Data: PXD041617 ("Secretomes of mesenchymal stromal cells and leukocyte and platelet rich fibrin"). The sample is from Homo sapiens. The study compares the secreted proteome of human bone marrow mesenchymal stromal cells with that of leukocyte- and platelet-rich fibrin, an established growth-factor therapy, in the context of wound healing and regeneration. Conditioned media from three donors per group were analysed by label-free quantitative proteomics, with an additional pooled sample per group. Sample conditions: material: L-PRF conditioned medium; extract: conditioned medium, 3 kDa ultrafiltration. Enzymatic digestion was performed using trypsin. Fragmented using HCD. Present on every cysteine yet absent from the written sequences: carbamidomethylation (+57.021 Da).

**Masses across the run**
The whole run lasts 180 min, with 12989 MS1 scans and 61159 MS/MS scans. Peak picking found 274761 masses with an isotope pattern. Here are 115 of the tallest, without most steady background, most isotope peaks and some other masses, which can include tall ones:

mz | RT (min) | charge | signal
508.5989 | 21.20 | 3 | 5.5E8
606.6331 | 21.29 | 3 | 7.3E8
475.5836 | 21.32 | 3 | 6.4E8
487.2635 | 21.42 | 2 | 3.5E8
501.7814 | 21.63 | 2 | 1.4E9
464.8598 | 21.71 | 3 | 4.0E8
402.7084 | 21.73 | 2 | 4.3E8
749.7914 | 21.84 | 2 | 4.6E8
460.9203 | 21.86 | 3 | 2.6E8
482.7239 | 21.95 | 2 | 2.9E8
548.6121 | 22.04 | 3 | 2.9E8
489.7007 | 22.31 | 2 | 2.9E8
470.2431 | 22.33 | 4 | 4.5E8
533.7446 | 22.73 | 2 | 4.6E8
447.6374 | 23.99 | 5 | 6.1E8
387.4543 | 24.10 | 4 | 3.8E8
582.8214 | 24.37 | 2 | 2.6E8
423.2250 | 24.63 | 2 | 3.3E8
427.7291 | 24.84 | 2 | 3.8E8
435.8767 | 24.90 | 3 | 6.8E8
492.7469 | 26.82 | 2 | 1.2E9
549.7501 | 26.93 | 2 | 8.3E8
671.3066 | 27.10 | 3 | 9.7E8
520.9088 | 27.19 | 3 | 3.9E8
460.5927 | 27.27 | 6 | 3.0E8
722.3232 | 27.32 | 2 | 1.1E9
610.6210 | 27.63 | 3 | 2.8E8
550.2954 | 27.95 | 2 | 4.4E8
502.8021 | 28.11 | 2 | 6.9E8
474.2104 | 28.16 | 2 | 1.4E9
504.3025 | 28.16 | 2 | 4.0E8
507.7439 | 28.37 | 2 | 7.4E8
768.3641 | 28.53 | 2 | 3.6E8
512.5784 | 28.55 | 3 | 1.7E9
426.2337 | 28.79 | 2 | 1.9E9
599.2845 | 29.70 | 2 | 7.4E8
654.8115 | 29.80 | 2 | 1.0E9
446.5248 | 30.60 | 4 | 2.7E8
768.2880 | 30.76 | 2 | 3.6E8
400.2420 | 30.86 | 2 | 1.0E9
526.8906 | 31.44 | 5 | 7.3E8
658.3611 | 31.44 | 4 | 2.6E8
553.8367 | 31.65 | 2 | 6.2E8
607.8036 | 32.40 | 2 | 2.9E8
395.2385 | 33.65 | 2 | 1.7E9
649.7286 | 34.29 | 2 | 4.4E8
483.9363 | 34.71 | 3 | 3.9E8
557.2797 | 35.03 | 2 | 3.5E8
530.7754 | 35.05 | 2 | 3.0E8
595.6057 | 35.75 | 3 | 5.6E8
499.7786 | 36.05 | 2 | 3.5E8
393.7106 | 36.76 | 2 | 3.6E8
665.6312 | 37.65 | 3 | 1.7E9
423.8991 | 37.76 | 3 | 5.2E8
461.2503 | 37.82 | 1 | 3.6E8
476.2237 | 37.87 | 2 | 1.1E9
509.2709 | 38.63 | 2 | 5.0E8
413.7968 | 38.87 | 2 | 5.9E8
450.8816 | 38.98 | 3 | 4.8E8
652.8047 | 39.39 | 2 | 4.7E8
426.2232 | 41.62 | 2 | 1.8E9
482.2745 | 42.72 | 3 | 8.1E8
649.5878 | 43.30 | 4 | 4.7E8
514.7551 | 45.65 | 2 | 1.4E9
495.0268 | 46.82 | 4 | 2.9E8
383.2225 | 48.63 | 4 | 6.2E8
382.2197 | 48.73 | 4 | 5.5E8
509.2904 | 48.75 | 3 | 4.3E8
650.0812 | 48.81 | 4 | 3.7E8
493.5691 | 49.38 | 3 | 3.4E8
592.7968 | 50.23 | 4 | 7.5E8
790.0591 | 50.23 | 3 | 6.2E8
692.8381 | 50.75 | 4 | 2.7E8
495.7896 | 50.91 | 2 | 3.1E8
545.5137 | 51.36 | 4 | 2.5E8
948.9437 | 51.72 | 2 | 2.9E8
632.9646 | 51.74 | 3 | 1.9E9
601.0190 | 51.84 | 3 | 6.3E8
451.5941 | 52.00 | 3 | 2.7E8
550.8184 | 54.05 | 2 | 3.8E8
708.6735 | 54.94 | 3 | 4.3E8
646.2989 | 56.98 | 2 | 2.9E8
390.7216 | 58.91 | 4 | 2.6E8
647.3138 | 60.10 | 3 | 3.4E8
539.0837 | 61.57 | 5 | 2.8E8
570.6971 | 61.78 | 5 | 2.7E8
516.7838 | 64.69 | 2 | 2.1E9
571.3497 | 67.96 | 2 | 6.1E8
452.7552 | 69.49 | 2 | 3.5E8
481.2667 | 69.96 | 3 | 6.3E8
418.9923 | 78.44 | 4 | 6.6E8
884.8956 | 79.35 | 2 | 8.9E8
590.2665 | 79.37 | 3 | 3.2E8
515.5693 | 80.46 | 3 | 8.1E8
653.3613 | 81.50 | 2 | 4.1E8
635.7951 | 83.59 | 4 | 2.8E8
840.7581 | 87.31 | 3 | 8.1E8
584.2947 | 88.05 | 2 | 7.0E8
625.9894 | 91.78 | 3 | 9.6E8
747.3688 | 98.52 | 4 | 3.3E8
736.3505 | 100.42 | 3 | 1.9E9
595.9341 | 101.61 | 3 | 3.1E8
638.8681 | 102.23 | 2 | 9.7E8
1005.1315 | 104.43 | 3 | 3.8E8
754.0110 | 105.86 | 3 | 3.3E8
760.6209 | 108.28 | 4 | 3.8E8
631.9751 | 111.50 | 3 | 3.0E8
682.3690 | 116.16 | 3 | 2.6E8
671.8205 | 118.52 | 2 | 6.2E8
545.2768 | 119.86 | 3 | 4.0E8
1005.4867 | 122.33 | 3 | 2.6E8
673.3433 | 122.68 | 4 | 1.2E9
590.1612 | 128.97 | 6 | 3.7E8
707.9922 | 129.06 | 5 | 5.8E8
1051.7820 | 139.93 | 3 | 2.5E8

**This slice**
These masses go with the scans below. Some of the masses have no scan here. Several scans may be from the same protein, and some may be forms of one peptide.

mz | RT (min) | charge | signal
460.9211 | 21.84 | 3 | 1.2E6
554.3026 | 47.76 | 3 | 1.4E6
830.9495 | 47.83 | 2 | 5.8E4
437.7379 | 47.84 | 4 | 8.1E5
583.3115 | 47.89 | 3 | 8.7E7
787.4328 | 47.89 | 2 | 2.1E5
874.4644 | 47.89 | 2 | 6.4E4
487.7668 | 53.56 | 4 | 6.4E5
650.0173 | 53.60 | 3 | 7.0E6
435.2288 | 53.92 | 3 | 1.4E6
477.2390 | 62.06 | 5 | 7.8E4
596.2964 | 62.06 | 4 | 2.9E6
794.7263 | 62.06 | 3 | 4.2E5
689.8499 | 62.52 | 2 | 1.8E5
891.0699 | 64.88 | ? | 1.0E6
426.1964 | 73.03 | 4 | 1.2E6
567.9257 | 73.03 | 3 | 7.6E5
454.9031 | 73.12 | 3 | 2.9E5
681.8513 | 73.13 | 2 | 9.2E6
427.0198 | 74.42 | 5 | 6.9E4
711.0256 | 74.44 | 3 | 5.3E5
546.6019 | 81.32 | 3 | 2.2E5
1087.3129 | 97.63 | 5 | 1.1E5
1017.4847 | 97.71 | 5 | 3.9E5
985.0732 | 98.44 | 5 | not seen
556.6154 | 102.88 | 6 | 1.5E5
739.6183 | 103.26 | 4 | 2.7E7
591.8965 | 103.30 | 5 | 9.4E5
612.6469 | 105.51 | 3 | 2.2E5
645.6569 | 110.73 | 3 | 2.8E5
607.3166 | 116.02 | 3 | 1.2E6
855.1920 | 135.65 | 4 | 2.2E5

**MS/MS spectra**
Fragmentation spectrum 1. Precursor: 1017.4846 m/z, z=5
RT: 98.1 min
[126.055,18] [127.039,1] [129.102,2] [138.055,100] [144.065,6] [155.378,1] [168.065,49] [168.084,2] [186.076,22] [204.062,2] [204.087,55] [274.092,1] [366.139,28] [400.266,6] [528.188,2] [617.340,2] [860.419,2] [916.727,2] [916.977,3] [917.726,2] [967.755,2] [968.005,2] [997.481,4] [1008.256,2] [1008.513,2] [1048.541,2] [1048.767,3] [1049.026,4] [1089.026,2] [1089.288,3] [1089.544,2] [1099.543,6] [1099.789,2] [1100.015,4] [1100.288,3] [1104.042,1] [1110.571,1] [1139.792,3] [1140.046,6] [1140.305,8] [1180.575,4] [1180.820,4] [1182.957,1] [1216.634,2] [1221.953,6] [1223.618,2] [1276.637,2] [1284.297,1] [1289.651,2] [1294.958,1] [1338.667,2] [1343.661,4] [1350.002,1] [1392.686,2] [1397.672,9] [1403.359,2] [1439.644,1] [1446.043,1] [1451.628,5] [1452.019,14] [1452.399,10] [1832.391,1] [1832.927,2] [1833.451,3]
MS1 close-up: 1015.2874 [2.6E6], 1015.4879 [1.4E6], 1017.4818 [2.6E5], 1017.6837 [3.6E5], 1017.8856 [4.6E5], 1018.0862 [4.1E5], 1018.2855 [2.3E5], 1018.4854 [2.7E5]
Fragment annotation: nothing assigned
Best match: unidentified

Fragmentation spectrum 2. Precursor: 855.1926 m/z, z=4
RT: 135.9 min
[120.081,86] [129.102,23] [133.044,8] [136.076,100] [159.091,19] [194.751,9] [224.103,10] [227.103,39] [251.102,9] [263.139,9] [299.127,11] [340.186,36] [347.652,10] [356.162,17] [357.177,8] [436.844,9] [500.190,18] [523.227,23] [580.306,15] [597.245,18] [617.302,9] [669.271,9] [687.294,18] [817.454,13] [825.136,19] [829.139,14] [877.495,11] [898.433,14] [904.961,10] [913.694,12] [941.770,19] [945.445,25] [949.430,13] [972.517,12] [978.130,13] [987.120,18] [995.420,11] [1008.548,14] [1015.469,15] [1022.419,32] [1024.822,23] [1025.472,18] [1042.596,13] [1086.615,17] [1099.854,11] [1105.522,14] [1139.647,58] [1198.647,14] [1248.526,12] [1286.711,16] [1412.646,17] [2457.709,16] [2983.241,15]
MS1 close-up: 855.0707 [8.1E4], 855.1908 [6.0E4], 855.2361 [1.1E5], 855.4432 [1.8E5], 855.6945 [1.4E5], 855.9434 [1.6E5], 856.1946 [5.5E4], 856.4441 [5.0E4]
Fragment annotation: y2 at 263.139; y7 at 817.454; y9 at 1042.596; y10 at 1139.647; y11 at 1286.711; y18^2 at 972.517; y22^2 at 1198.647; b4 at 500.190; b5 at 597.245; b5^2 at 299.127; b6^2 at 347.652; b9 at 1022.419; b11 at 1248.526; internal PEL at 340.186; imm(F) at 120.081; imm(C(cam)) at 133.044
Best match: THTCPPCPAPELLGGPSVFLFPPKPKDTLMI
Chance of being right: 90%
From: Immunoglobulin gamma-1 heavy chain (P0DOX5) (or a close relative)

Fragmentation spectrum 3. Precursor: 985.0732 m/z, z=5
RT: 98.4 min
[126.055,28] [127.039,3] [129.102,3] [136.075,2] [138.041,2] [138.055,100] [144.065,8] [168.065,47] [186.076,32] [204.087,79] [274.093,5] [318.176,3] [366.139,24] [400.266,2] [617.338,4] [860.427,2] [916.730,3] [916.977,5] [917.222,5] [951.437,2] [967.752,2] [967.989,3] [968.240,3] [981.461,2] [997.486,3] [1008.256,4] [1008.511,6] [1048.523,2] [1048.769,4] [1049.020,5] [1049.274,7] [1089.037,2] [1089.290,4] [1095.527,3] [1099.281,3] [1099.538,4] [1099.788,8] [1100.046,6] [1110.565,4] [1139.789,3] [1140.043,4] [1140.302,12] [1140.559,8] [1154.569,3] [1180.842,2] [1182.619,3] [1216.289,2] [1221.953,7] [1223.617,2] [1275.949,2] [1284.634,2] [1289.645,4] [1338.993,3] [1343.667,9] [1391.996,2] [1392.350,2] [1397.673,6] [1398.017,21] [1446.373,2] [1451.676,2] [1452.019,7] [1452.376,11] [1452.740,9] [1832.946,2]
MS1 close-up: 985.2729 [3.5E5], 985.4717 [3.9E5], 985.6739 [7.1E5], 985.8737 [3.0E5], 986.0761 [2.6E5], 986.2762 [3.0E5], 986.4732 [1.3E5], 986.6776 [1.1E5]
Fragment annotation: nothing assigned
Best match: no confident match

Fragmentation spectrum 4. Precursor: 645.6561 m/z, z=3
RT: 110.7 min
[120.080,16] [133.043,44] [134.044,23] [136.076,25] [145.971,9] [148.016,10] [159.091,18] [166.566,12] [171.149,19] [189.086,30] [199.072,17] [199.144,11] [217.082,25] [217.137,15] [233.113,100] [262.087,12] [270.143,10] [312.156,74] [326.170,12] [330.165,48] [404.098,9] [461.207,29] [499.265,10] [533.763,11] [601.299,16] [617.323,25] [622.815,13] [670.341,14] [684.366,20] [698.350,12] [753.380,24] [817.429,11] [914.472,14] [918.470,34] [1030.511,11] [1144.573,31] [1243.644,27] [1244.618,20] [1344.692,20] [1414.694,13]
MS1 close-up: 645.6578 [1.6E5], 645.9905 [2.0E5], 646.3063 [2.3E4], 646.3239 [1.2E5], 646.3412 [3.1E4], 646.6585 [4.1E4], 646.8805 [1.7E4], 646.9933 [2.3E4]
Fragment annotation: y1 at 134.044; y2 at 233.113; b2 at 217.082; b3 at 330.165; b4 at 461.207; b7 at 817.429; b8 at 918.470; b10 at 1144.573; b11 at 1243.644; b12 at 1344.692; b2-18 at 199.072; b3-18 at 312.156; b9-18^2 at 499.265; a2 at 189.086; internal VV-28 at 171.149; internal VV at 199.144; internal TC at 262.087; internal PEV at 326.170; imm(C(cam)) at 133.043
Best match: DTLMISRTPEVTCVVVD
Chance of being right: 99%
From: Immunoglobulin gamma-1 heavy chain (P0DOX5) (or a close relative)

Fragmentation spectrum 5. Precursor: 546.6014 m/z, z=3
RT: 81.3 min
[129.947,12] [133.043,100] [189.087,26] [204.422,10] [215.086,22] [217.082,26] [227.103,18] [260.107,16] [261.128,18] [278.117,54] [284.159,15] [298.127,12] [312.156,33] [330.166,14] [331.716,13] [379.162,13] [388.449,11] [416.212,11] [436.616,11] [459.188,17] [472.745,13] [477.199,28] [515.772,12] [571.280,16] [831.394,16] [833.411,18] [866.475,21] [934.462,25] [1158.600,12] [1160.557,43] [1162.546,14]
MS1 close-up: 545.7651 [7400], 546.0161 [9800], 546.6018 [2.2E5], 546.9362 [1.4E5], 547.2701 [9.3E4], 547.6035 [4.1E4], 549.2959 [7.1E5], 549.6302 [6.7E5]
Fragment annotation: y2 at 278.117; y3 at 379.162; b2 at 217.082; b3 at 330.166; b4 at 477.199; b7 at 833.411; b8 at 934.462; b10 at 1160.557; y2-18 at 260.107; b3-18 at 312.156; b4-18 at 459.188; a2 at 189.087; internal PE at 227.103; internal LM[Oxidation] at 261.128; imm(C(cam)) at 133.043
Best match: DTLM[Oxidation]ISRTPEVTCV
Chance of being right: 99%
From: Immunoglobulin gamma-1 heavy chain (P0DOX5) (or a close relative)

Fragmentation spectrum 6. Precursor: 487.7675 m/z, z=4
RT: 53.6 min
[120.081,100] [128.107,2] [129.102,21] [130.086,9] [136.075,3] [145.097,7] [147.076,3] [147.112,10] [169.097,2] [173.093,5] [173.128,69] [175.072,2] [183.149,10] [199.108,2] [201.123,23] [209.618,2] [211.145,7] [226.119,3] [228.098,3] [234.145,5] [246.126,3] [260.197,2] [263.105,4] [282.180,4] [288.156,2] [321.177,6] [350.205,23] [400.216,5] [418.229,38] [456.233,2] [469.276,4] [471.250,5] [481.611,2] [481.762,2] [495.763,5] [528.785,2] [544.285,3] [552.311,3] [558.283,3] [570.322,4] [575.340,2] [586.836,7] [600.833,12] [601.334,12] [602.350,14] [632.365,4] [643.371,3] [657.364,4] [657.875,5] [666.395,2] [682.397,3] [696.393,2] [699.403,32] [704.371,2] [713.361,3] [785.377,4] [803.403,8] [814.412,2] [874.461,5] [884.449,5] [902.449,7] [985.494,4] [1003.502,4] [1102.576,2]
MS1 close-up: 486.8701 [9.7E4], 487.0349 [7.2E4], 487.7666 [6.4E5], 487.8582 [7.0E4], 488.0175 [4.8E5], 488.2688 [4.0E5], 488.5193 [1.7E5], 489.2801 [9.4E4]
Fragment annotation: y1 at 147.112; y2 at 234.145; y3 at 321.177; y4 at 418.229; y4^2 at 209.618; y6 at 602.350; y7 at 699.403; y7^2 at 350.205; y13^2 at 657.875; y18^2 at 874.461; b2 at 201.123; b3 at 288.156; b11 at 1003.502; b12 at 1102.576; y1-18 at 129.102; y1-17 at 130.086; y4-18 at 400.216; b11-18 at 985.494; a2 at 173.128; internal SS-28 at 147.076; internal AP at 169.097; internal SS at 175.072; internal PL-28 at 183.149; internal PL at 211.145; internal PLA at 282.180; imm(F) at 120.081
Best match: TVSSASTKGPSVFPLAPSSK
Chance of being right: 99%
From: Immunoglobulin gamma-1 heavy chain (P0DOX5)

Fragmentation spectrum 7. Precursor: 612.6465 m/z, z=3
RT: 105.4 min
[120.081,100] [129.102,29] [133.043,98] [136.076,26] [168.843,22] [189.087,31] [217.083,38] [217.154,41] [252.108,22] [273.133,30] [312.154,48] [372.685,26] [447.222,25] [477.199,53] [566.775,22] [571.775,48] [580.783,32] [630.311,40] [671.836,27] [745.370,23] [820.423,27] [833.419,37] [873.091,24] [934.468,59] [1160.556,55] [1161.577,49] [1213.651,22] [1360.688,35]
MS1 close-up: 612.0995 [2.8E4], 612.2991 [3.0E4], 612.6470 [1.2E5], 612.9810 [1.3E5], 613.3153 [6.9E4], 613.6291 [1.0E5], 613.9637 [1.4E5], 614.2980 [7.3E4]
Compared with scan 5, the neutral mass is about 198.14 Da heavier. Shared peaks include scan 5's b2, b4, b7, b8 and b10.
Fragment annotation: y2 at 217.154; b2 at 217.083; b4 at 477.199; b7 at 833.419; b8 at 934.468; b10 at 1160.556; b10^2 at 580.783; b11^2 at 630.311; b12 at 1360.688; y13-17^2 at 745.370; b3-18 at 312.154; b10-18^2 at 571.775; b12-18^2 at 671.836; a2 at 189.087; imm(C(cam)) at 133.043
Best match: DTLM[Oxidation]ISRTPEVTCVVV
Chance of being right: 99%
From: Immunoglobulin gamma-1 heavy chain (P0DOX5) (or a close relative)

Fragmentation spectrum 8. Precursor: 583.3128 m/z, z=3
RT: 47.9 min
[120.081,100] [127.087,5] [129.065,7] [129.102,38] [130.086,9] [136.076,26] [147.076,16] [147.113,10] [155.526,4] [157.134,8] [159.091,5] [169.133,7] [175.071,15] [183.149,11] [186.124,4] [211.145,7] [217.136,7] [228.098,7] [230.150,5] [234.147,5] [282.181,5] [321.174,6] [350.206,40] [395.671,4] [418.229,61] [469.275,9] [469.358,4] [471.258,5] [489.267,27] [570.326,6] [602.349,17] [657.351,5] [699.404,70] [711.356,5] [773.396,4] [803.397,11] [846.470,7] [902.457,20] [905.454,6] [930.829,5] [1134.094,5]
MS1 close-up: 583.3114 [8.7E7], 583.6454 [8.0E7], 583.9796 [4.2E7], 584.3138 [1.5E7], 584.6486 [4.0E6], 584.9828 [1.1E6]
Relative to scan 6, this peptide measures about 200.12 Da lighter. Recurring here: scan 6's y1, y2, y3, y4, y6, y7 and y7^2. Moved by the same mass: that scan's b12 to 902.457 (b10 here).
Fragment annotation: y1 at 147.113; y2 at 234.147; y3 at 321.174; y4 at 418.229; y5 at 489.267; y6 at 602.349; y7 at 699.404; y7^2 at 350.206; y8 at 846.470; b2 at 175.071; b9 at 803.397; b10 at 902.457; y1-18 at 129.102; y1-17 at 130.086; y5-18 at 471.258; b3-18 at 228.098; a2 at 147.076; internal PL-28 at 183.149; internal KG at 186.124; internal PL at 211.145; internal TK at 230.150; internal PLA at 282.181; imm(F) at 120.081
Best match: SSASTKGPSVFPLAPSSK
Chance of being right: 99%
From: Immunoglobulin gamma-1 heavy chain (P0DOX5)

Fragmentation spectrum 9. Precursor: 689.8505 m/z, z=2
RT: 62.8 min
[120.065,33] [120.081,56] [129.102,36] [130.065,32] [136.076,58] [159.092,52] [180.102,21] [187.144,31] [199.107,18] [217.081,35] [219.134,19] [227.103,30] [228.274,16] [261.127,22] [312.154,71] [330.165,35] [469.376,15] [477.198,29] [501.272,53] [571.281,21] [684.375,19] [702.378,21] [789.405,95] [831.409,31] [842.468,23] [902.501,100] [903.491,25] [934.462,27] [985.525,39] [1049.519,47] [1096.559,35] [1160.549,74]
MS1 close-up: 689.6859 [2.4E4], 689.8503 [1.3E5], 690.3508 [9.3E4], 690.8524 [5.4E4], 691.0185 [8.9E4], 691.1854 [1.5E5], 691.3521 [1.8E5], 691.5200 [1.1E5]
Relative to scan 5, this peptide measures about 259.10 Da lighter. Recurring here: scan 5's b2, b3, b4, b8 and b10. Moved by the same mass: that scan's y3 to 120.065 (y1 here).
Fragment annotation: y1 at 120.065; y2 at 219.134; y6 at 702.378; y7 at 789.405; y8 at 902.501; y9 at 1049.519; b2 at 217.081; b3 at 330.165; b4 at 477.198; b8 at 934.462; b10 at 1160.549; y6-18 at 684.375; y9-64 at 985.525; b3-18 at 312.154; b10-64 at 1096.559; internal TP at 199.107; internal PE at 227.103; internal LM[Oxidation] at 261.127
Best match: DTLM[Oxidation]ISRTPEVT
Chance of being right: 99%
From: Immunoglobulin gamma-1 heavy chain (P0DOX5) (or a close relative)

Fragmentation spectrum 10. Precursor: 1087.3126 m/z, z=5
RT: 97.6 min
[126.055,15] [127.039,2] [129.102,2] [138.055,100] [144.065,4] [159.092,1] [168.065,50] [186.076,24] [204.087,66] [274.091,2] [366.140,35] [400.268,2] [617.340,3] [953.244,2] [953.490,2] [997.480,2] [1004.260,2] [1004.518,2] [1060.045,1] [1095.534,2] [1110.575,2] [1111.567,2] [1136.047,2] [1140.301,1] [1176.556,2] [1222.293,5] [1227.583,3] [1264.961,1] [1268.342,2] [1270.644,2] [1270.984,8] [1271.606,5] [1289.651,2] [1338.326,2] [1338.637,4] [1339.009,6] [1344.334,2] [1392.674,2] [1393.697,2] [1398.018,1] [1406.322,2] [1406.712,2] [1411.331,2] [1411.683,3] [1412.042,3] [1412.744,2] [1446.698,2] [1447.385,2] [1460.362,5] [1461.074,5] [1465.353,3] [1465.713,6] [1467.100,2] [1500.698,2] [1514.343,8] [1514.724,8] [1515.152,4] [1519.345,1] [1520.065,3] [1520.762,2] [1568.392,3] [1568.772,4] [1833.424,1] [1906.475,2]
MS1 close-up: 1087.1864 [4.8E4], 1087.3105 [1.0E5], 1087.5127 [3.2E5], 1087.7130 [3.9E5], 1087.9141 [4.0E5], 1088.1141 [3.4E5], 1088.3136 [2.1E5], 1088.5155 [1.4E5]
Fragment annotation: nothing assigned
Best match: unassigned

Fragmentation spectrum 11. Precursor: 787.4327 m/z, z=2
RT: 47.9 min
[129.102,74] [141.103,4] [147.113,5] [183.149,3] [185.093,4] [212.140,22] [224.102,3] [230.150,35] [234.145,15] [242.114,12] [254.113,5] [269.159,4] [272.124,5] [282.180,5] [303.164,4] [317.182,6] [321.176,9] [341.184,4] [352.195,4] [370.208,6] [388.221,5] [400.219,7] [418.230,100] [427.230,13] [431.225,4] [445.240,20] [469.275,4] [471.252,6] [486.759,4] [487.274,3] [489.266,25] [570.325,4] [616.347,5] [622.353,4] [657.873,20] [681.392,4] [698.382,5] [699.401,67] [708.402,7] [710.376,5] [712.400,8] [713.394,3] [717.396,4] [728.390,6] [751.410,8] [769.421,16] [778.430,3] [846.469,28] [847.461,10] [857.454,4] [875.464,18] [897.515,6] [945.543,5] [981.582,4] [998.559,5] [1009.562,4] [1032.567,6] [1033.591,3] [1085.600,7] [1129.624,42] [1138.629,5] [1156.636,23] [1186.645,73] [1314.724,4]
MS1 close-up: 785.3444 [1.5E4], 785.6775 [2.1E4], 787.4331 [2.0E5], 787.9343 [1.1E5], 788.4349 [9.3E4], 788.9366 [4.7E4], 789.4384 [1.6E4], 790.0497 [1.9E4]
Against scan 8, this peptide measures about 174.07 Da lighter. The peaks in common include that scan's y1, y2, y3, y4, y5, y7 and y8. Shifted by that mass: scan 8's b10 to 728.390 (b8 here).
Fragment annotation: y1 at 147.113; y2 at 234.145; y3 at 321.176; y4 at 418.230; y5 at 489.266; y7 at 699.401; y8 at 846.469; y9 at 945.543; y10 at 1032.567; y11 at 1129.624; y12 at 1186.645; y13 at 1314.724; y13^2 at 657.873; y14^2 at 708.402; b4 at 388.221; b5 at 445.240; b8 at 728.390; b9 at 875.464; b10^2 at 486.759; b11 at 1085.600; b12 at 1156.636; y1-18 at 129.102; y3-18 at 303.164; y4-18 at 400.219; y5-18 at 471.252; y7-18 at 681.392; b3-18 at 242.114; b4-18 at 370.208; b5-18 at 427.230; b8-18 at 710.376; b9-18 at 857.454; b12-18 at 1138.629; a9 at 847.461; parent-18^2 at 778.430; internal PS at 185.093; internal TK-18 at 212.140; internal TK at 230.150; internal PSS-18 at 254.113; internal PSS at 272.124; internal PLA at 282.180; internal STK at 317.182; internal GPSV at 341.184
Best match: ASTKGPSVFPLAPSSK
Chance of being right: 99%
From: Immunoglobulin gamma-1 heavy chain (P0DOX5) (or a close relative)

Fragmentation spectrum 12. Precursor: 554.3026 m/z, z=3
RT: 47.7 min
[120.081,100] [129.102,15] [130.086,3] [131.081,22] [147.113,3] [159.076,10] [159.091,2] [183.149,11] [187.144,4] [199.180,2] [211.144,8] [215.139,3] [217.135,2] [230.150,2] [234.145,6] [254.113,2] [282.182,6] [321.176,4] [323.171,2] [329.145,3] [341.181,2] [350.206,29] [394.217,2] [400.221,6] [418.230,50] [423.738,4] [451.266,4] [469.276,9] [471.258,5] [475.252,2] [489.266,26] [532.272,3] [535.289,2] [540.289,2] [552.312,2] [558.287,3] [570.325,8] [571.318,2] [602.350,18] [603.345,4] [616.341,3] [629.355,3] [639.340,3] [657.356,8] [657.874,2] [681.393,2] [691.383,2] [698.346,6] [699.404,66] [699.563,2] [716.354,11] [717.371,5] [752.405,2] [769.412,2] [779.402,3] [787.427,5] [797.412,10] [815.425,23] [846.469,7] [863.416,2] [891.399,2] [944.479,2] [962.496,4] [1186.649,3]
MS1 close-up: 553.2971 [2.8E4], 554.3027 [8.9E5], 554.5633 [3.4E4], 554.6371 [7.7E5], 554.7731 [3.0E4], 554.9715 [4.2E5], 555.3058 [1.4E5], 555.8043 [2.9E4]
Compared with scan 8, the neutral mass is about 87.03 Da lighter. The peaks in common include that scan's y2, y3, y4, y5, y6, y7, y7^2 and y8. Moved by the same mass: that scan's b9 to 716.354 (b8 here), b10 to 815.425 (b9 here).
Fragment annotation: y1 at 147.113; y2 at 234.145; y3 at 321.176; y4 at 418.230; y5 at 489.266; y6 at 602.350; y7 at 699.404; y7^2 at 350.206; y8 at 846.469; y8^2 at 423.738; y12 at 1186.649; y13^2 at 657.874; y16^2 at 787.427; b2 at 159.076; b5 at 475.252; b6 at 532.272; b8 at 716.354; b9 at 815.425; b10 at 962.496; y1-18 at 129.102; y1-17 at 130.086; y4-18 at 400.221; y5-18 at 471.258; y7-18 at 681.393; b4-18 at 329.145; b8-18 at 698.346; b9-18 at 797.412; b10-18 at 944.479; a2 at 131.081; internal PL-28 at 183.149; internal PL at 211.144; internal TK at 230.150; internal PLA at 282.182; internal GPSV at 341.181; imm(F) at 120.081
Best match: SASTKGPSVFPLAPSSK
Chance of being right: 99%
From: Immunoglobulin gamma-1 heavy chain (P0DOX5)

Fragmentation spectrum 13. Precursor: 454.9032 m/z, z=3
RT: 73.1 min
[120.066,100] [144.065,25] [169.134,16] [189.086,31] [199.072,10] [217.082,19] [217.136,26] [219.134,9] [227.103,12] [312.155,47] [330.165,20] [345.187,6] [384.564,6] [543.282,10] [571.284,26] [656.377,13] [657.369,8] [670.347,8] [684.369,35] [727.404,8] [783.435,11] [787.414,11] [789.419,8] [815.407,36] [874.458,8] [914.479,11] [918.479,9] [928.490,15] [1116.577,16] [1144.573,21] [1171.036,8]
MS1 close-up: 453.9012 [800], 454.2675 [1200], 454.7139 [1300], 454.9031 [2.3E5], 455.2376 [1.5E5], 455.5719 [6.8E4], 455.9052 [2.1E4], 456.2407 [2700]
Compared with scan 9, this peptide measures about 16.00 Da lighter. Recurring here: scan 9's b2, b3, y1, y2 and y7. Moved by the same mass: scan 9's b8 to 918.479, b10 to 1144.573.
Fragment annotation: y1 at 120.066; y2 at 219.134; y7 at 789.419; b2 at 217.082; b3 at 330.165; b8 at 918.479; b10 at 1144.573; y6-18 at 684.369; b2-18 at 199.072; b3-18 at 312.155; a2 at 189.086; a10 at 1116.577; internal PE at 227.103; internal SRT at 345.187
Best match: DTLMISRTPEVT
Chance of being right: 99%
From: Immunoglobulin gamma-1 heavy chain (P0DOX5) (or a close relative)

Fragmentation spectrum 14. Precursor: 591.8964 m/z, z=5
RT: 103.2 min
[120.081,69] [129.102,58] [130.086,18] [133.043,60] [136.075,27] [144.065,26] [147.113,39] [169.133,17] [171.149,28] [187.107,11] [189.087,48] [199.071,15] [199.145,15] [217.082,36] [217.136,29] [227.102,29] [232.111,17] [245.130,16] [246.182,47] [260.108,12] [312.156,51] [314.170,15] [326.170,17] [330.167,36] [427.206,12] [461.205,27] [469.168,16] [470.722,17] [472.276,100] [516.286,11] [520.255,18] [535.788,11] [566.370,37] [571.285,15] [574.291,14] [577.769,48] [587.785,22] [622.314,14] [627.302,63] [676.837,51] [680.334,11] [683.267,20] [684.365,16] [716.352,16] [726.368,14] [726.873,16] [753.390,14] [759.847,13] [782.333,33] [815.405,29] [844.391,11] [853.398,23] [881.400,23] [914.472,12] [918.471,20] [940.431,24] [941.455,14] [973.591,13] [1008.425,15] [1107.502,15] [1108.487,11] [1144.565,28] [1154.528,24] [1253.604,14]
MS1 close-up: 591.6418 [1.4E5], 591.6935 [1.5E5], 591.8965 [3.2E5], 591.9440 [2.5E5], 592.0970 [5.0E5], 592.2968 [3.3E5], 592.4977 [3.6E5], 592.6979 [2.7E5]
Relative to scan 4, this peptide measures about 1020.50 Da heavier. Recurring here: scan 4's b2, b3, b4, b8 and b10. Shifted by that mass: scan 4's y1 to 1154.528 (y10 here), y2 to 1253.604 (y11 here).
Fragment annotation: y1 at 147.113; y2 at 246.182; y4 at 472.276; y6 at 716.352; y7 at 853.398; y7^2 at 427.206; y8 at 940.431; y8^2 at 470.722; y9^2 at 520.255; y10 at 1154.528; y10^2 at 577.769; y11 at 1253.604; y11^2 at 627.302; y12^2 at 676.837; y13^2 at 726.368; b2 at 217.082; b3 at 330.167; b4 at 461.205; b5 at 574.291; b8 at 918.471; b10 at 1144.565; b11^2 at 622.314; y1-18 at 129.102; y1-17 at 130.086; b2-18 at 199.071; b3-18 at 312.156; a2 at 189.087; internal VV-28 at 171.149; internal VS at 187.107; internal VV at 199.145; internal LM-28 at 217.136; internal PE at 227.102; internal CV-28 at 232.111; internal LM at 245.130; internal CV at 260.108; internal VVD at 314.170; internal PEV at 326.170; internal SHED at 469.168; imm(C(cam)) at 133.043; y13^2 M+1 at 726.873
Best match: DTLMISRTPEVTCVVVDVSHEDPEVK
Chance of being right: 99%
From: Immunoglobulin gamma-1 heavy chain (P0DOX5) (or a close relative)

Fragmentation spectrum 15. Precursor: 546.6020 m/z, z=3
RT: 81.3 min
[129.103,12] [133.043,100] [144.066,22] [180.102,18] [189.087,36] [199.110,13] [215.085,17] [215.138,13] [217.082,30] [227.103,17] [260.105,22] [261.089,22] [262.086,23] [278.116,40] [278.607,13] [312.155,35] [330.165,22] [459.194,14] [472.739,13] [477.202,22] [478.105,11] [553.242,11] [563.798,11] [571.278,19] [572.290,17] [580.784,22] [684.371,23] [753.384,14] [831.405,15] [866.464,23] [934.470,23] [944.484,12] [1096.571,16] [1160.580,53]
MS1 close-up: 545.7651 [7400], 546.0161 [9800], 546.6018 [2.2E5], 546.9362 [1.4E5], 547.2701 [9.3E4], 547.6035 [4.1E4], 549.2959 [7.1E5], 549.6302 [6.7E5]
Same precursor as scan 5 and at about the same time. Recurring here: scan 5's b2, b3, b4, b8, b10 and y2.
Fragment annotation: y2 at 278.116; b2 at 217.082; b3 at 330.165; b4 at 477.202; b8 at 934.470; b10 at 1160.580; b10^2 at 580.784; y2-18 at 260.105; y10-18^2 at 572.290; b3-18 at 312.155; b4-18 at 459.194; a2 at 189.087; internal TP at 199.110; internal TL at 215.138; internal PE at 227.103; internal TC at 262.086; imm(C(cam)) at 133.043
Best match: DTLM[Oxidation]ISRTPEVTCV
Chance of being right: 90%
From: Immunoglobulin gamma-1 heavy chain (P0DOX5) (or a close relative)

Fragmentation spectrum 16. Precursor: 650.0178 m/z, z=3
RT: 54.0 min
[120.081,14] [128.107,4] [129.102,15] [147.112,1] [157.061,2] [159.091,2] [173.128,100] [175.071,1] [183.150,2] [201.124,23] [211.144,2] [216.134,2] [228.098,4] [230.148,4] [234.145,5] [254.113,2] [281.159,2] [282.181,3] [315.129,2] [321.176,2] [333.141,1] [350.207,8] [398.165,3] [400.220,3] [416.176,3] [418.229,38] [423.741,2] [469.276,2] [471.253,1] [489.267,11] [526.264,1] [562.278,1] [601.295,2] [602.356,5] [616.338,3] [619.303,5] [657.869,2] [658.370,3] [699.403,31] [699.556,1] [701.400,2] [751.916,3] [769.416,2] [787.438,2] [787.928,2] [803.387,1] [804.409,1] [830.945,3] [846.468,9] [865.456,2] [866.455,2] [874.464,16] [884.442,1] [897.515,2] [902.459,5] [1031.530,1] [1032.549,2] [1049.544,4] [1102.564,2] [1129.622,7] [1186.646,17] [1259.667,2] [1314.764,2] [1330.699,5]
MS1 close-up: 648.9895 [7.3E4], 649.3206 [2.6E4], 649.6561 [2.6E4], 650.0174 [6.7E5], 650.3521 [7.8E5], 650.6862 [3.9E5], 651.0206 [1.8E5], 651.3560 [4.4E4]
Same neutral mass as scan 6, at another charge and at about the same time. The peaks in common include scan 6's y2, y3, y4, y6, y7, y7^2, y13^2 and y18^2.
Fragment annotation: y1 at 147.112; y2 at 234.145; y3 at 321.176; y4 at 418.229; y5 at 489.267; y6 at 602.356; y7 at 699.403; y7^2 at 350.207; y8 at 846.468; y8^2 at 423.741; y11 at 1129.622; y12 at 1186.646; y13^2 at 657.869; y15^2 at 751.916; y16^2 at 787.438; y17^2 at 830.945; y18^2 at 874.464; y19^3 at 616.338; b2 at 201.124; b12 at 1102.564; y1-18 at 129.102; y2-18 at 216.134; y4-18 at 400.220; y5-18 at 471.253; y18-18^2 at 865.456; a2 at 173.128; internal SS-18 at 157.061; internal SS at 175.071; internal PL-28 at 183.150; internal PL at 211.144; internal TK at 230.148; internal PLA at 282.181; internal SSAS at 333.141; imm(F) at 120.081; y13^2 M+1 at 658.370
Best match: TVSSASTKGPSVFPLAPSSK
Chance of being right: 99%
From: Immunoglobulin gamma-1 heavy chain (P0DOX5)

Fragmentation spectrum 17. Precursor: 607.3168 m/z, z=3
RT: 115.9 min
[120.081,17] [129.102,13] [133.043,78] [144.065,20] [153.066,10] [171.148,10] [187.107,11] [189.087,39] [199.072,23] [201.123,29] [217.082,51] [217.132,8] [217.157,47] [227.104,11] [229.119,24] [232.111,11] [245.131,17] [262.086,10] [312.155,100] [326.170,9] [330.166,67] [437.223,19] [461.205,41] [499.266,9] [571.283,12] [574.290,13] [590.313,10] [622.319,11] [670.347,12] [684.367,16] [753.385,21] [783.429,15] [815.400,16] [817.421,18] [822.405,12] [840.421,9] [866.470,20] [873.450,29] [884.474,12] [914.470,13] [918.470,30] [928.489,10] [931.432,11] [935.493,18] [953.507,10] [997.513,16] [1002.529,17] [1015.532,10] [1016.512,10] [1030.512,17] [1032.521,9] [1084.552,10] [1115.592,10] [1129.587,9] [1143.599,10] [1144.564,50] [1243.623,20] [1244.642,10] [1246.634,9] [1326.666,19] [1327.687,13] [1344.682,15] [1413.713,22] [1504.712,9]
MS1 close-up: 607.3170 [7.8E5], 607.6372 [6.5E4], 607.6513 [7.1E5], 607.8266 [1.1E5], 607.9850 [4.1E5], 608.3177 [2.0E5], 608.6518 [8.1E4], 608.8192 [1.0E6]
Compared with scan 7, this peptide measures about 15.99 Da lighter. Recurring here: scan 7's b2 and y2. Shifted by that mass, divided by the ion's charge: scan 7's b4 to 461.205, b7 to 817.421, b8 to 918.470, b10 to 1144.564, b11^2 to 622.319.
Fragment annotation: y2 at 217.157; y11 at 1246.634; b2 at 217.082; b3 at 330.166; b4 at 461.205; b5 at 574.290; b7 at 817.421; b8 at 918.470; b9 at 1015.532; b10 at 1144.564; b11 at 1243.623; b11^2 at 622.319; b12 at 1344.682; b13 at 1504.712; b2-18 at 199.072; b3-18 at 312.155; b9-18 at 997.513; b9-18^2 at 499.266; b12-18 at 1326.666; a2 at 189.087; internal IS at 201.123; internal PE at 227.104; internal EV at 229.119; internal LM at 245.131; internal TC at 262.086; internal PEV at 326.170; imm(C(cam)) at 133.043
Best match: DTLMISRTPEVTCVVV
Chance of being right: 99%
From: Immunoglobulin gamma-1 heavy chain (P0DOX5) (or a close relative)

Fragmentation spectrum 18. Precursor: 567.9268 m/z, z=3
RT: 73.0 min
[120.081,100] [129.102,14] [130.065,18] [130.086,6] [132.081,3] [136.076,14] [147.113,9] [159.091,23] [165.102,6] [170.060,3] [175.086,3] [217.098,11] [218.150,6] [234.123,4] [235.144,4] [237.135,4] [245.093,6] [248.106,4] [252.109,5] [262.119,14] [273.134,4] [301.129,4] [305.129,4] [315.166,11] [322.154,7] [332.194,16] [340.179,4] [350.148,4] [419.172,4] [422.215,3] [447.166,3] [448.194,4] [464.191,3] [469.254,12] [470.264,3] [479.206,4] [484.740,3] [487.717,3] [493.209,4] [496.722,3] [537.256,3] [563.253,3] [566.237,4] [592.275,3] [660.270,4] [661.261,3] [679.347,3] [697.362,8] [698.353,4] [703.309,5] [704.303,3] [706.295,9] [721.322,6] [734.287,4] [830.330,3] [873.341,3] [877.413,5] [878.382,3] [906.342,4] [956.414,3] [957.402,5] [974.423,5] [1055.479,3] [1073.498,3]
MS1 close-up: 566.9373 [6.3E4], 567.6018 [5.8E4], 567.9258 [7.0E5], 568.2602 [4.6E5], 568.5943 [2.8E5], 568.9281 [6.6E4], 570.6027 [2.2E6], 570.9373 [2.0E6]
Fragment annotation: y1 at 147.113; y2 at 218.150; y3 at 332.194; y4 at 469.254; y6 at 721.322; y8 at 877.413; y9^2 at 496.722; b2 at 262.119; b3 at 448.194; y1-18 at 129.102; y1-17 at 130.086; y3-17 at 315.166; y6-18 at 703.309; y9-18 at 974.423; y9-18^2 at 487.717; y10-18 at 1073.498; y10-18^2 at 537.256; b2-17 at 245.093; a2 at 234.123; internal VH at 237.135; internal HN at 252.109; internal NW-28 at 273.134; internal NW at 301.129; internal WY-28 at 322.154; internal WY at 350.148; internal VHNA at 422.215; internal NWY at 464.191; imm(F) at 120.081; imm(Y) at 136.076; imm(W) at 159.091
Best match: FNWYVDGVEVHNAK + an aluminium ion in place of three protons (+23.958 Da) (site open)
Chance of being right: 90%
From: Immunoglobulin gamma-1 heavy chain (P0DOX5) (or a close relative)

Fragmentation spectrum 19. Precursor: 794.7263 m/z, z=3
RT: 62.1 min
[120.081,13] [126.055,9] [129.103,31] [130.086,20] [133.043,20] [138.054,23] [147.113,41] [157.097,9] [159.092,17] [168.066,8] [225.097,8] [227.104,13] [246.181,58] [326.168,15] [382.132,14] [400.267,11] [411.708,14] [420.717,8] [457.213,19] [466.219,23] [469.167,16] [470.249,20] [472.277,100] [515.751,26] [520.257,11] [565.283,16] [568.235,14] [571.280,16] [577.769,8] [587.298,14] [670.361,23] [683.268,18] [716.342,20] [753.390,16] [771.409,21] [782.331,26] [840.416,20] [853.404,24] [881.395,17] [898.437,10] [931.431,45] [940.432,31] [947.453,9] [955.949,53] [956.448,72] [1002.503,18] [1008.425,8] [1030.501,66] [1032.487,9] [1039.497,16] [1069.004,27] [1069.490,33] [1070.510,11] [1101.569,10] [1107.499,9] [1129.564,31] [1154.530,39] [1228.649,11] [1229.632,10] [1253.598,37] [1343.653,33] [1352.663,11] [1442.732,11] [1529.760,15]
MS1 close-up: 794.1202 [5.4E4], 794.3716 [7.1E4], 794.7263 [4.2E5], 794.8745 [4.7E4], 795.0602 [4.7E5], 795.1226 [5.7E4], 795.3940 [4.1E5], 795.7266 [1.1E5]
Against scan 14, this peptide measures about 573.29 Da lighter. The peaks in common include that scan's y4, y6, y7, y8, y9^2, y10, y10^2 and y11. Moved by the same mass: scan 14's b10 to 571.280 (b5 here).
Fragment annotation: y1 at 147.113; y2 at 246.181; y4 at 472.277; y5 at 587.298; y6 at 716.342; y7 at 853.404; y8 at 940.432; y9 at 1039.497; y9^2 at 520.257; y10 at 1154.530; y10^2 at 577.769; y11 at 1253.598; y12 at 1352.663; b5 at 571.280; b6 at 670.361; b7 at 771.409; b8 at 931.431; b8^2 at 466.219; b9 at 1030.501; b9^2 at 515.751; b10 at 1129.564; b10^2 at 565.283; b11 at 1228.649; b12 at 1343.653; b13 at 1442.732; b14 at 1529.760; b16^2 at 898.437; b17^2 at 955.949; b19^2 at 1069.004; y1-18 at 129.103; y1-17 at 130.086; b7-18 at 753.390; b8-18^2 at 457.213; a9 at 1002.503; a10 at 1101.569; internal SH at 225.097; internal PE at 227.104; internal PEV at 326.168; internal SHED at 469.167; imm(C(cam)) at 133.043; b17^2 M+1 at 956.448
Best match: SRTPEVTCVVVDVSHEDPEVK
Chance of being right: 99%
From: Immunoglobulin gamma-1 heavy chain (P0DOX5) (or a close relative)

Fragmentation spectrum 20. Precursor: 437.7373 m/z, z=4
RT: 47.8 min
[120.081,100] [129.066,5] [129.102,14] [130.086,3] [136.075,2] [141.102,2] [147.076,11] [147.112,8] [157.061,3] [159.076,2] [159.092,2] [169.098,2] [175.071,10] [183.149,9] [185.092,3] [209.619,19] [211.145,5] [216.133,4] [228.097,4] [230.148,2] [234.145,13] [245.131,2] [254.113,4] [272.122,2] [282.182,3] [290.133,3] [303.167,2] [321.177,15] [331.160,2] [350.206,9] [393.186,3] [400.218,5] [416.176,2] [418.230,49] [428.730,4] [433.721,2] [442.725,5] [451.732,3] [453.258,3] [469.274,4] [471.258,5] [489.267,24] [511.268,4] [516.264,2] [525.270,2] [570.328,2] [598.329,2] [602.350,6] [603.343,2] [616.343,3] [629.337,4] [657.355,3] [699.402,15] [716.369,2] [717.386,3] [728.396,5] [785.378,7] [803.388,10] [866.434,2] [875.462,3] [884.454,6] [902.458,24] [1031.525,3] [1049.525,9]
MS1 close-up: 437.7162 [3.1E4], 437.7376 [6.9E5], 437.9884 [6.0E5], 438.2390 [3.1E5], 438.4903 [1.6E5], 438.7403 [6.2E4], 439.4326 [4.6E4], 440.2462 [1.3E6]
The same neutral mass as scan 8, at another charge and at about the same time. Recurring here: that scan's y1, y2, y3, y4, y5, y6, y7 and y7^2.
Fragment annotation: y1 at 147.112; y2 at 234.145; y3 at 321.177; y4 at 418.230; y4^2 at 209.619; y5 at 489.267; y6 at 602.350; y7 at 699.402; y7^2 at 350.206; b2 at 175.071; b9 at 803.388; b10 at 902.458; b10^2 at 451.732; b11 at 1049.525; b11^2 at 525.270; y1-18 at 129.102; y1-17 at 130.086; y2-18 at 216.133; y3-18 at 303.167; y4-18 at 400.218; y5-18 at 471.258; b2-18 at 157.061; b3-18 at 228.097; b5-18 at 416.176; b9-18 at 785.378; b10-18 at 884.454; b10-18^2 at 442.725; b11-18^2 at 516.264; a2 at 147.076; internal AP-28 at 141.102; internal SA at 159.076; internal AP at 169.098; internal PL-28 at 183.149; internal PS at 185.092; internal PL at 211.145; internal TK at 230.148; internal PSS-18 at 254.113; internal PSS at 272.122; internal PLA at 282.182; imm(F) at 120.081
Best match: SSASTKGPSVFPLAPSSK
Chance of being right: 99%
From: Immunoglobulin gamma-1 heavy chain (P0DOX5)

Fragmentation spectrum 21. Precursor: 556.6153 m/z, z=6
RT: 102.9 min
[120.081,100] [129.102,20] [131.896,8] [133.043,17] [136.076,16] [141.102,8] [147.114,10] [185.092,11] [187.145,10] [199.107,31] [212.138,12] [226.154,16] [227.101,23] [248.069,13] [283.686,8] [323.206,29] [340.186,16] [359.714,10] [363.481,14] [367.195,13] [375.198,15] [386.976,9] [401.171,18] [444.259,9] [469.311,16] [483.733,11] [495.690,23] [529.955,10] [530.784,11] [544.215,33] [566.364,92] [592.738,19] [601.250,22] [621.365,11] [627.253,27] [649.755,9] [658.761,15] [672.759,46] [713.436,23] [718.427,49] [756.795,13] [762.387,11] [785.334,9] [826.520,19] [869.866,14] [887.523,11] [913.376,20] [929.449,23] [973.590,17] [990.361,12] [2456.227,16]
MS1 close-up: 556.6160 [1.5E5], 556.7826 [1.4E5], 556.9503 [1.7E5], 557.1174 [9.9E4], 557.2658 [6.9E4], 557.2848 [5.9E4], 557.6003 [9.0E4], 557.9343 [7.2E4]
Fragment annotation: y1 at 147.114; y4 at 469.311; y5 at 566.364; y5^2 at 283.686; y6 at 713.436; y7 at 826.520; y8 at 973.590; b2 at 248.069; b8 at 990.361; b8^2 at 495.690; b9^2 at 544.215; b10^2 at 592.738; b11^2 at 672.759; b13^2 at 756.795; b15^2 at 869.866; y1-18 at 129.102; y2-18 at 226.154; internal PS at 185.092; internal PE-28 at 199.107; internal PE at 227.101; internal PPK at 323.206; internal PEL at 340.186; imm(F) at 120.081; imm(C(cam)) at 133.043
Best match: SCDKTHTCPPCPAPELLGGPSVFLFPPKPK
Chance of being right: 90%
From: Immunoglobulin gamma-1 heavy chain (P0DOX5) (or a close relative)

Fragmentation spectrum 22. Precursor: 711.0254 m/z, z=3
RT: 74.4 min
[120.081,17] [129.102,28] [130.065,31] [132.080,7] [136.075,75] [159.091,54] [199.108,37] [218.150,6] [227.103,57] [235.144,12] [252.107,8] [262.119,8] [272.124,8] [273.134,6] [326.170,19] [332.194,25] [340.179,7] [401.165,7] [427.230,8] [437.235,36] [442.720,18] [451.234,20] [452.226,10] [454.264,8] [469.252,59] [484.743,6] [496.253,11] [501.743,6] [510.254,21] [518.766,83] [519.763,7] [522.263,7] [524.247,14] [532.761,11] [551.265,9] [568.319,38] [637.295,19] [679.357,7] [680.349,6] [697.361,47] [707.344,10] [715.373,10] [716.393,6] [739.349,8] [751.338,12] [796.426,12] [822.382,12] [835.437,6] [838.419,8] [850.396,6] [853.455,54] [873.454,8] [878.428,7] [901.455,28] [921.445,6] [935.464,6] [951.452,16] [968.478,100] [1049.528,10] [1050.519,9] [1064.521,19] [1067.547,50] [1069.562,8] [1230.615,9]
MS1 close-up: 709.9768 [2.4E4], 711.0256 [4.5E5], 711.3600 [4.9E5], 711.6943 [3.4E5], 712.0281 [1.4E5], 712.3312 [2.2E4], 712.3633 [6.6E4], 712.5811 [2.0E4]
Relative to scan 18, this peptide measures about 429.30 Da heavier. The peaks in common include scan 18's y2, y3 and y4.
Fragment annotation: y2 at 218.150; y3 at 332.194; y4 at 469.252; y5 at 568.319; y6 at 697.361; y7 at 796.426; y8 at 853.455; y8^2 at 427.230; y9 at 968.478; y9^2 at 484.743; y10 at 1067.547; y11 at 1230.615; b2 at 227.103; b3 at 326.170; b4 at 454.264; b6 at 715.373; b7 at 901.455; b7^2 at 451.234; b8 at 1064.521; b8^2 at 532.761; y1-18 at 129.102; y4-17 at 452.226; y6-18 at 679.357; y6-18^2 at 340.179; y8-18 at 835.437; y9-17 at 951.452; y10-18 at 1049.528; y10-17 at 1050.519; b4-17 at 437.235; b7-17^2 at 442.720; b8-17^2 at 524.247; a2 at 199.108; internal HN at 252.107; internal FN at 262.119; internal VDG at 272.124; internal DGVE at 401.165; imm(F) at 120.081; imm(Y) at 136.075; imm(W) at 159.091
Best match: PEVKFNWYVDGVEVHNAK
Chance of being right: 99%
From: Immunoglobulin gamma-1 heavy chain (P0DOX5) (or a close relative)

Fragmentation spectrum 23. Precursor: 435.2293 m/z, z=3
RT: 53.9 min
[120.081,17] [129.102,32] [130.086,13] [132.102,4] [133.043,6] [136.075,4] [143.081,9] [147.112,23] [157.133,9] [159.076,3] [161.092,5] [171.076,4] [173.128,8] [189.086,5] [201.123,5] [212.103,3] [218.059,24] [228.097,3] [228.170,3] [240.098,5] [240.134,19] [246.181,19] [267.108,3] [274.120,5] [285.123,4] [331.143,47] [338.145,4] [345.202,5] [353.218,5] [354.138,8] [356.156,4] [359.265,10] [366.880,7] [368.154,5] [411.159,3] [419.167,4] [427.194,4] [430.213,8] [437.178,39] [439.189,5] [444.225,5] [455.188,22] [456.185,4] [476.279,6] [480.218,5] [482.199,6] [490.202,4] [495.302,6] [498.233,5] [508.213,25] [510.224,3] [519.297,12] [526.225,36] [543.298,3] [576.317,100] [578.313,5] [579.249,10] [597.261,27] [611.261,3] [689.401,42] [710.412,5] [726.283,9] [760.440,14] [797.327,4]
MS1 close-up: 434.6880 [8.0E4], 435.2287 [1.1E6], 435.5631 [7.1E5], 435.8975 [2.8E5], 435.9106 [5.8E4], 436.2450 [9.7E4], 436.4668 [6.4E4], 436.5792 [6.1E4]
Fragment annotation: y1 at 147.112; y2 at 246.181; y3 at 359.265; y4 at 519.297; y5 at 576.317; y6 at 689.401; y6^2 at 345.202; y7 at 760.440; b2 at 189.086; y1-18 at 129.102; y1-17 at 130.086; y2-18 at 228.170; b2-18 at 171.076; b3-18 at 240.098; b5-18 at 354.138; b6-18 at 455.188; b7-18 at 526.225; b8-18 at 597.261; a2 at 161.092; internal AA at 143.081; internal GT at 159.076; internal GC at 218.059; internal TS[Dehydrated]G at 228.097; internal CL at 274.120; internal LGC at 331.143; internal GCLV at 430.213; internal LGCL at 444.225; imm(C(cam)) at 133.043
Best match: STS[Dehydrated]GGTAALGCLVK
Chance of being right: 55%
Next best: ST[Dehydrated]SGGTAALGCLVK (15%); S[Dehydrated]TSGGTAALGCLVK (10%); STSGGT[Dehydrated]AALGCLVK (5%)
From: Immunoglobulin gamma-1 heavy chain (P0DOX5) (or a close relative)

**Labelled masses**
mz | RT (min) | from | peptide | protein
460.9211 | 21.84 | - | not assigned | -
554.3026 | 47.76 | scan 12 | SASTKGPSVFPLAPSSK | Immunoglobulin gamma-1 heavy chain (P0DOX5)
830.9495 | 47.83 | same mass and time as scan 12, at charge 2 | SASTKGPSVFPLAPSSK | Immunoglobulin gamma-1 heavy chain (P0DOX5)
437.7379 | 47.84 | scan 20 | SSASTKGPSVFPLAPSSK | Immunoglobulin gamma-1 heavy chain (P0DOX5)
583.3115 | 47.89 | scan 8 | SSASTKGPSVFPLAPSSK | Immunoglobulin gamma-1 heavy chain (P0DOX5)
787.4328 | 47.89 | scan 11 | ASTKGPSVFPLAPSSK | Immunoglobulin gamma-1 heavy chain (P0DOX5) (or a close relative)
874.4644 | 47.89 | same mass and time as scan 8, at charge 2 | SSASTKGPSVFPLAPSSK | Immunoglobulin gamma-1 heavy chain (P0DOX5)
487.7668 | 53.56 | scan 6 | TVSSASTKGPSVFPLAPSSK | Immunoglobulin gamma-1 heavy chain (P0DOX5)
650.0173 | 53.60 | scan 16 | TVSSASTKGPSVFPLAPSSK | Immunoglobulin gamma-1 heavy chain (P0DOX5)
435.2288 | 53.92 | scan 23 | STS[Dehydrated]GGTAALGCLVK (site uncertain) | Immunoglobulin gamma-1 heavy chain (P0DOX5) (or a close relative)
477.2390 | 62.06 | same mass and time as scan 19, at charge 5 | SRTPEVTCVVVDVSHEDPEVK | Immunoglobulin gamma-1 heavy chain (P0DOX5) (or a close relative)
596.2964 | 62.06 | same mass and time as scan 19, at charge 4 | SRTPEVTCVVVDVSHEDPEVK | Immunoglobulin gamma-1 heavy chain (P0DOX5) (or a close relative)
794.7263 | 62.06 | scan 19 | SRTPEVTCVVVDVSHEDPEVK | Immunoglobulin gamma-1 heavy chain (P0DOX5) (or a close relative)
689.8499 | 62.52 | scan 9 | DTLM[Oxidation]ISRTPEVT | Immunoglobulin gamma-1 heavy chain (P0DOX5) (or a close relative)
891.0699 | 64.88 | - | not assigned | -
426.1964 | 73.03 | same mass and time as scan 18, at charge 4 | FNWYVDGVEVHNAK + an aluminium ion in place of three protons (+23.958 Da) (site open) | Immunoglobulin gamma-1 heavy chain (P0DOX5) (or a close relative)
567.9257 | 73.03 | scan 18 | FNWYVDGVEVHNAK with an aluminium ion in place of three protons (+23.958 Da); the site is not settled | Immunoglobulin gamma-1 heavy chain (P0DOX5) (or a close relative)
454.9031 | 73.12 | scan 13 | DTLMISRTPEVT | Immunoglobulin gamma-1 heavy chain (P0DOX5) (or a close relative)
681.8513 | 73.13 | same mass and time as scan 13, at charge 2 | DTLMISRTPEVT | Immunoglobulin gamma-1 heavy chain (P0DOX5) (or a close relative)
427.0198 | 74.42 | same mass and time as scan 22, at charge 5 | PEVKFNWYVDGVEVHNAK | Immunoglobulin gamma-1 heavy chain (P0DOX5) (or a close relative)
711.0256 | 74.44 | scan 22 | PEVKFNWYVDGVEVHNAK | Immunoglobulin gamma-1 heavy chain (P0DOX5) (or a close relative)
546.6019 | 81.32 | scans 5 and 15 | DTLM[Oxidation]ISRTPEVTCV | Immunoglobulin gamma-1 heavy chain (P0DOX5) (or a close relative)
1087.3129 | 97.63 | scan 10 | not assigned | -
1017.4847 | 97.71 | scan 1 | not assigned | -
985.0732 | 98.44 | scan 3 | not assigned | -
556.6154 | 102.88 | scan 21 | SCDKTHTCPPCPAPELLGGPSVFLFPPKPK | Immunoglobulin gamma-1 heavy chain (P0DOX5) (or a close relative)
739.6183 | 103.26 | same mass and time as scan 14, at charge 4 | DTLMISRTPEVTCVVVDVSHEDPEVK | Immunoglobulin gamma-1 heavy chain (P0DOX5) (or a close relative)
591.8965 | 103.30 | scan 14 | DTLMISRTPEVTCVVVDVSHEDPEVK | Immunoglobulin gamma-1 heavy chain (P0DOX5) (or a close relative)
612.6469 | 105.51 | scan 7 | DTLM[Oxidation]ISRTPEVTCVVV | Immunoglobulin gamma-1 heavy chain (P0DOX5) (or a close relative)
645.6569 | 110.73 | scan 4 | DTLMISRTPEVTCVVVD | Immunoglobulin gamma-1 heavy chain (P0DOX5) (or a close relative)
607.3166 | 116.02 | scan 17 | DTLMISRTPEVTCVVV | Immunoglobulin gamma-1 heavy chain (P0DOX5) (or a close relative)
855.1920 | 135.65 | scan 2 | THTCPPCPAPELLGGPSVFLFPPKPKDTLMI | Immunoglobulin gamma-1 heavy chain (P0DOX5) (or a close relative)

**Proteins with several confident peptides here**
- Scans 2, 4, 5, 6, 7, 8, 9, 11, 12, 13, 14, 15, 16, 17, 18, 19, 20, 21, 22 and 23: 15 peptides of Immunoglobulin gamma-1 heavy chain (P0DOX5). These scans cover residues 116-149 and 221-290 of its 449 residues. 12 of the peptides could also come from a close relative.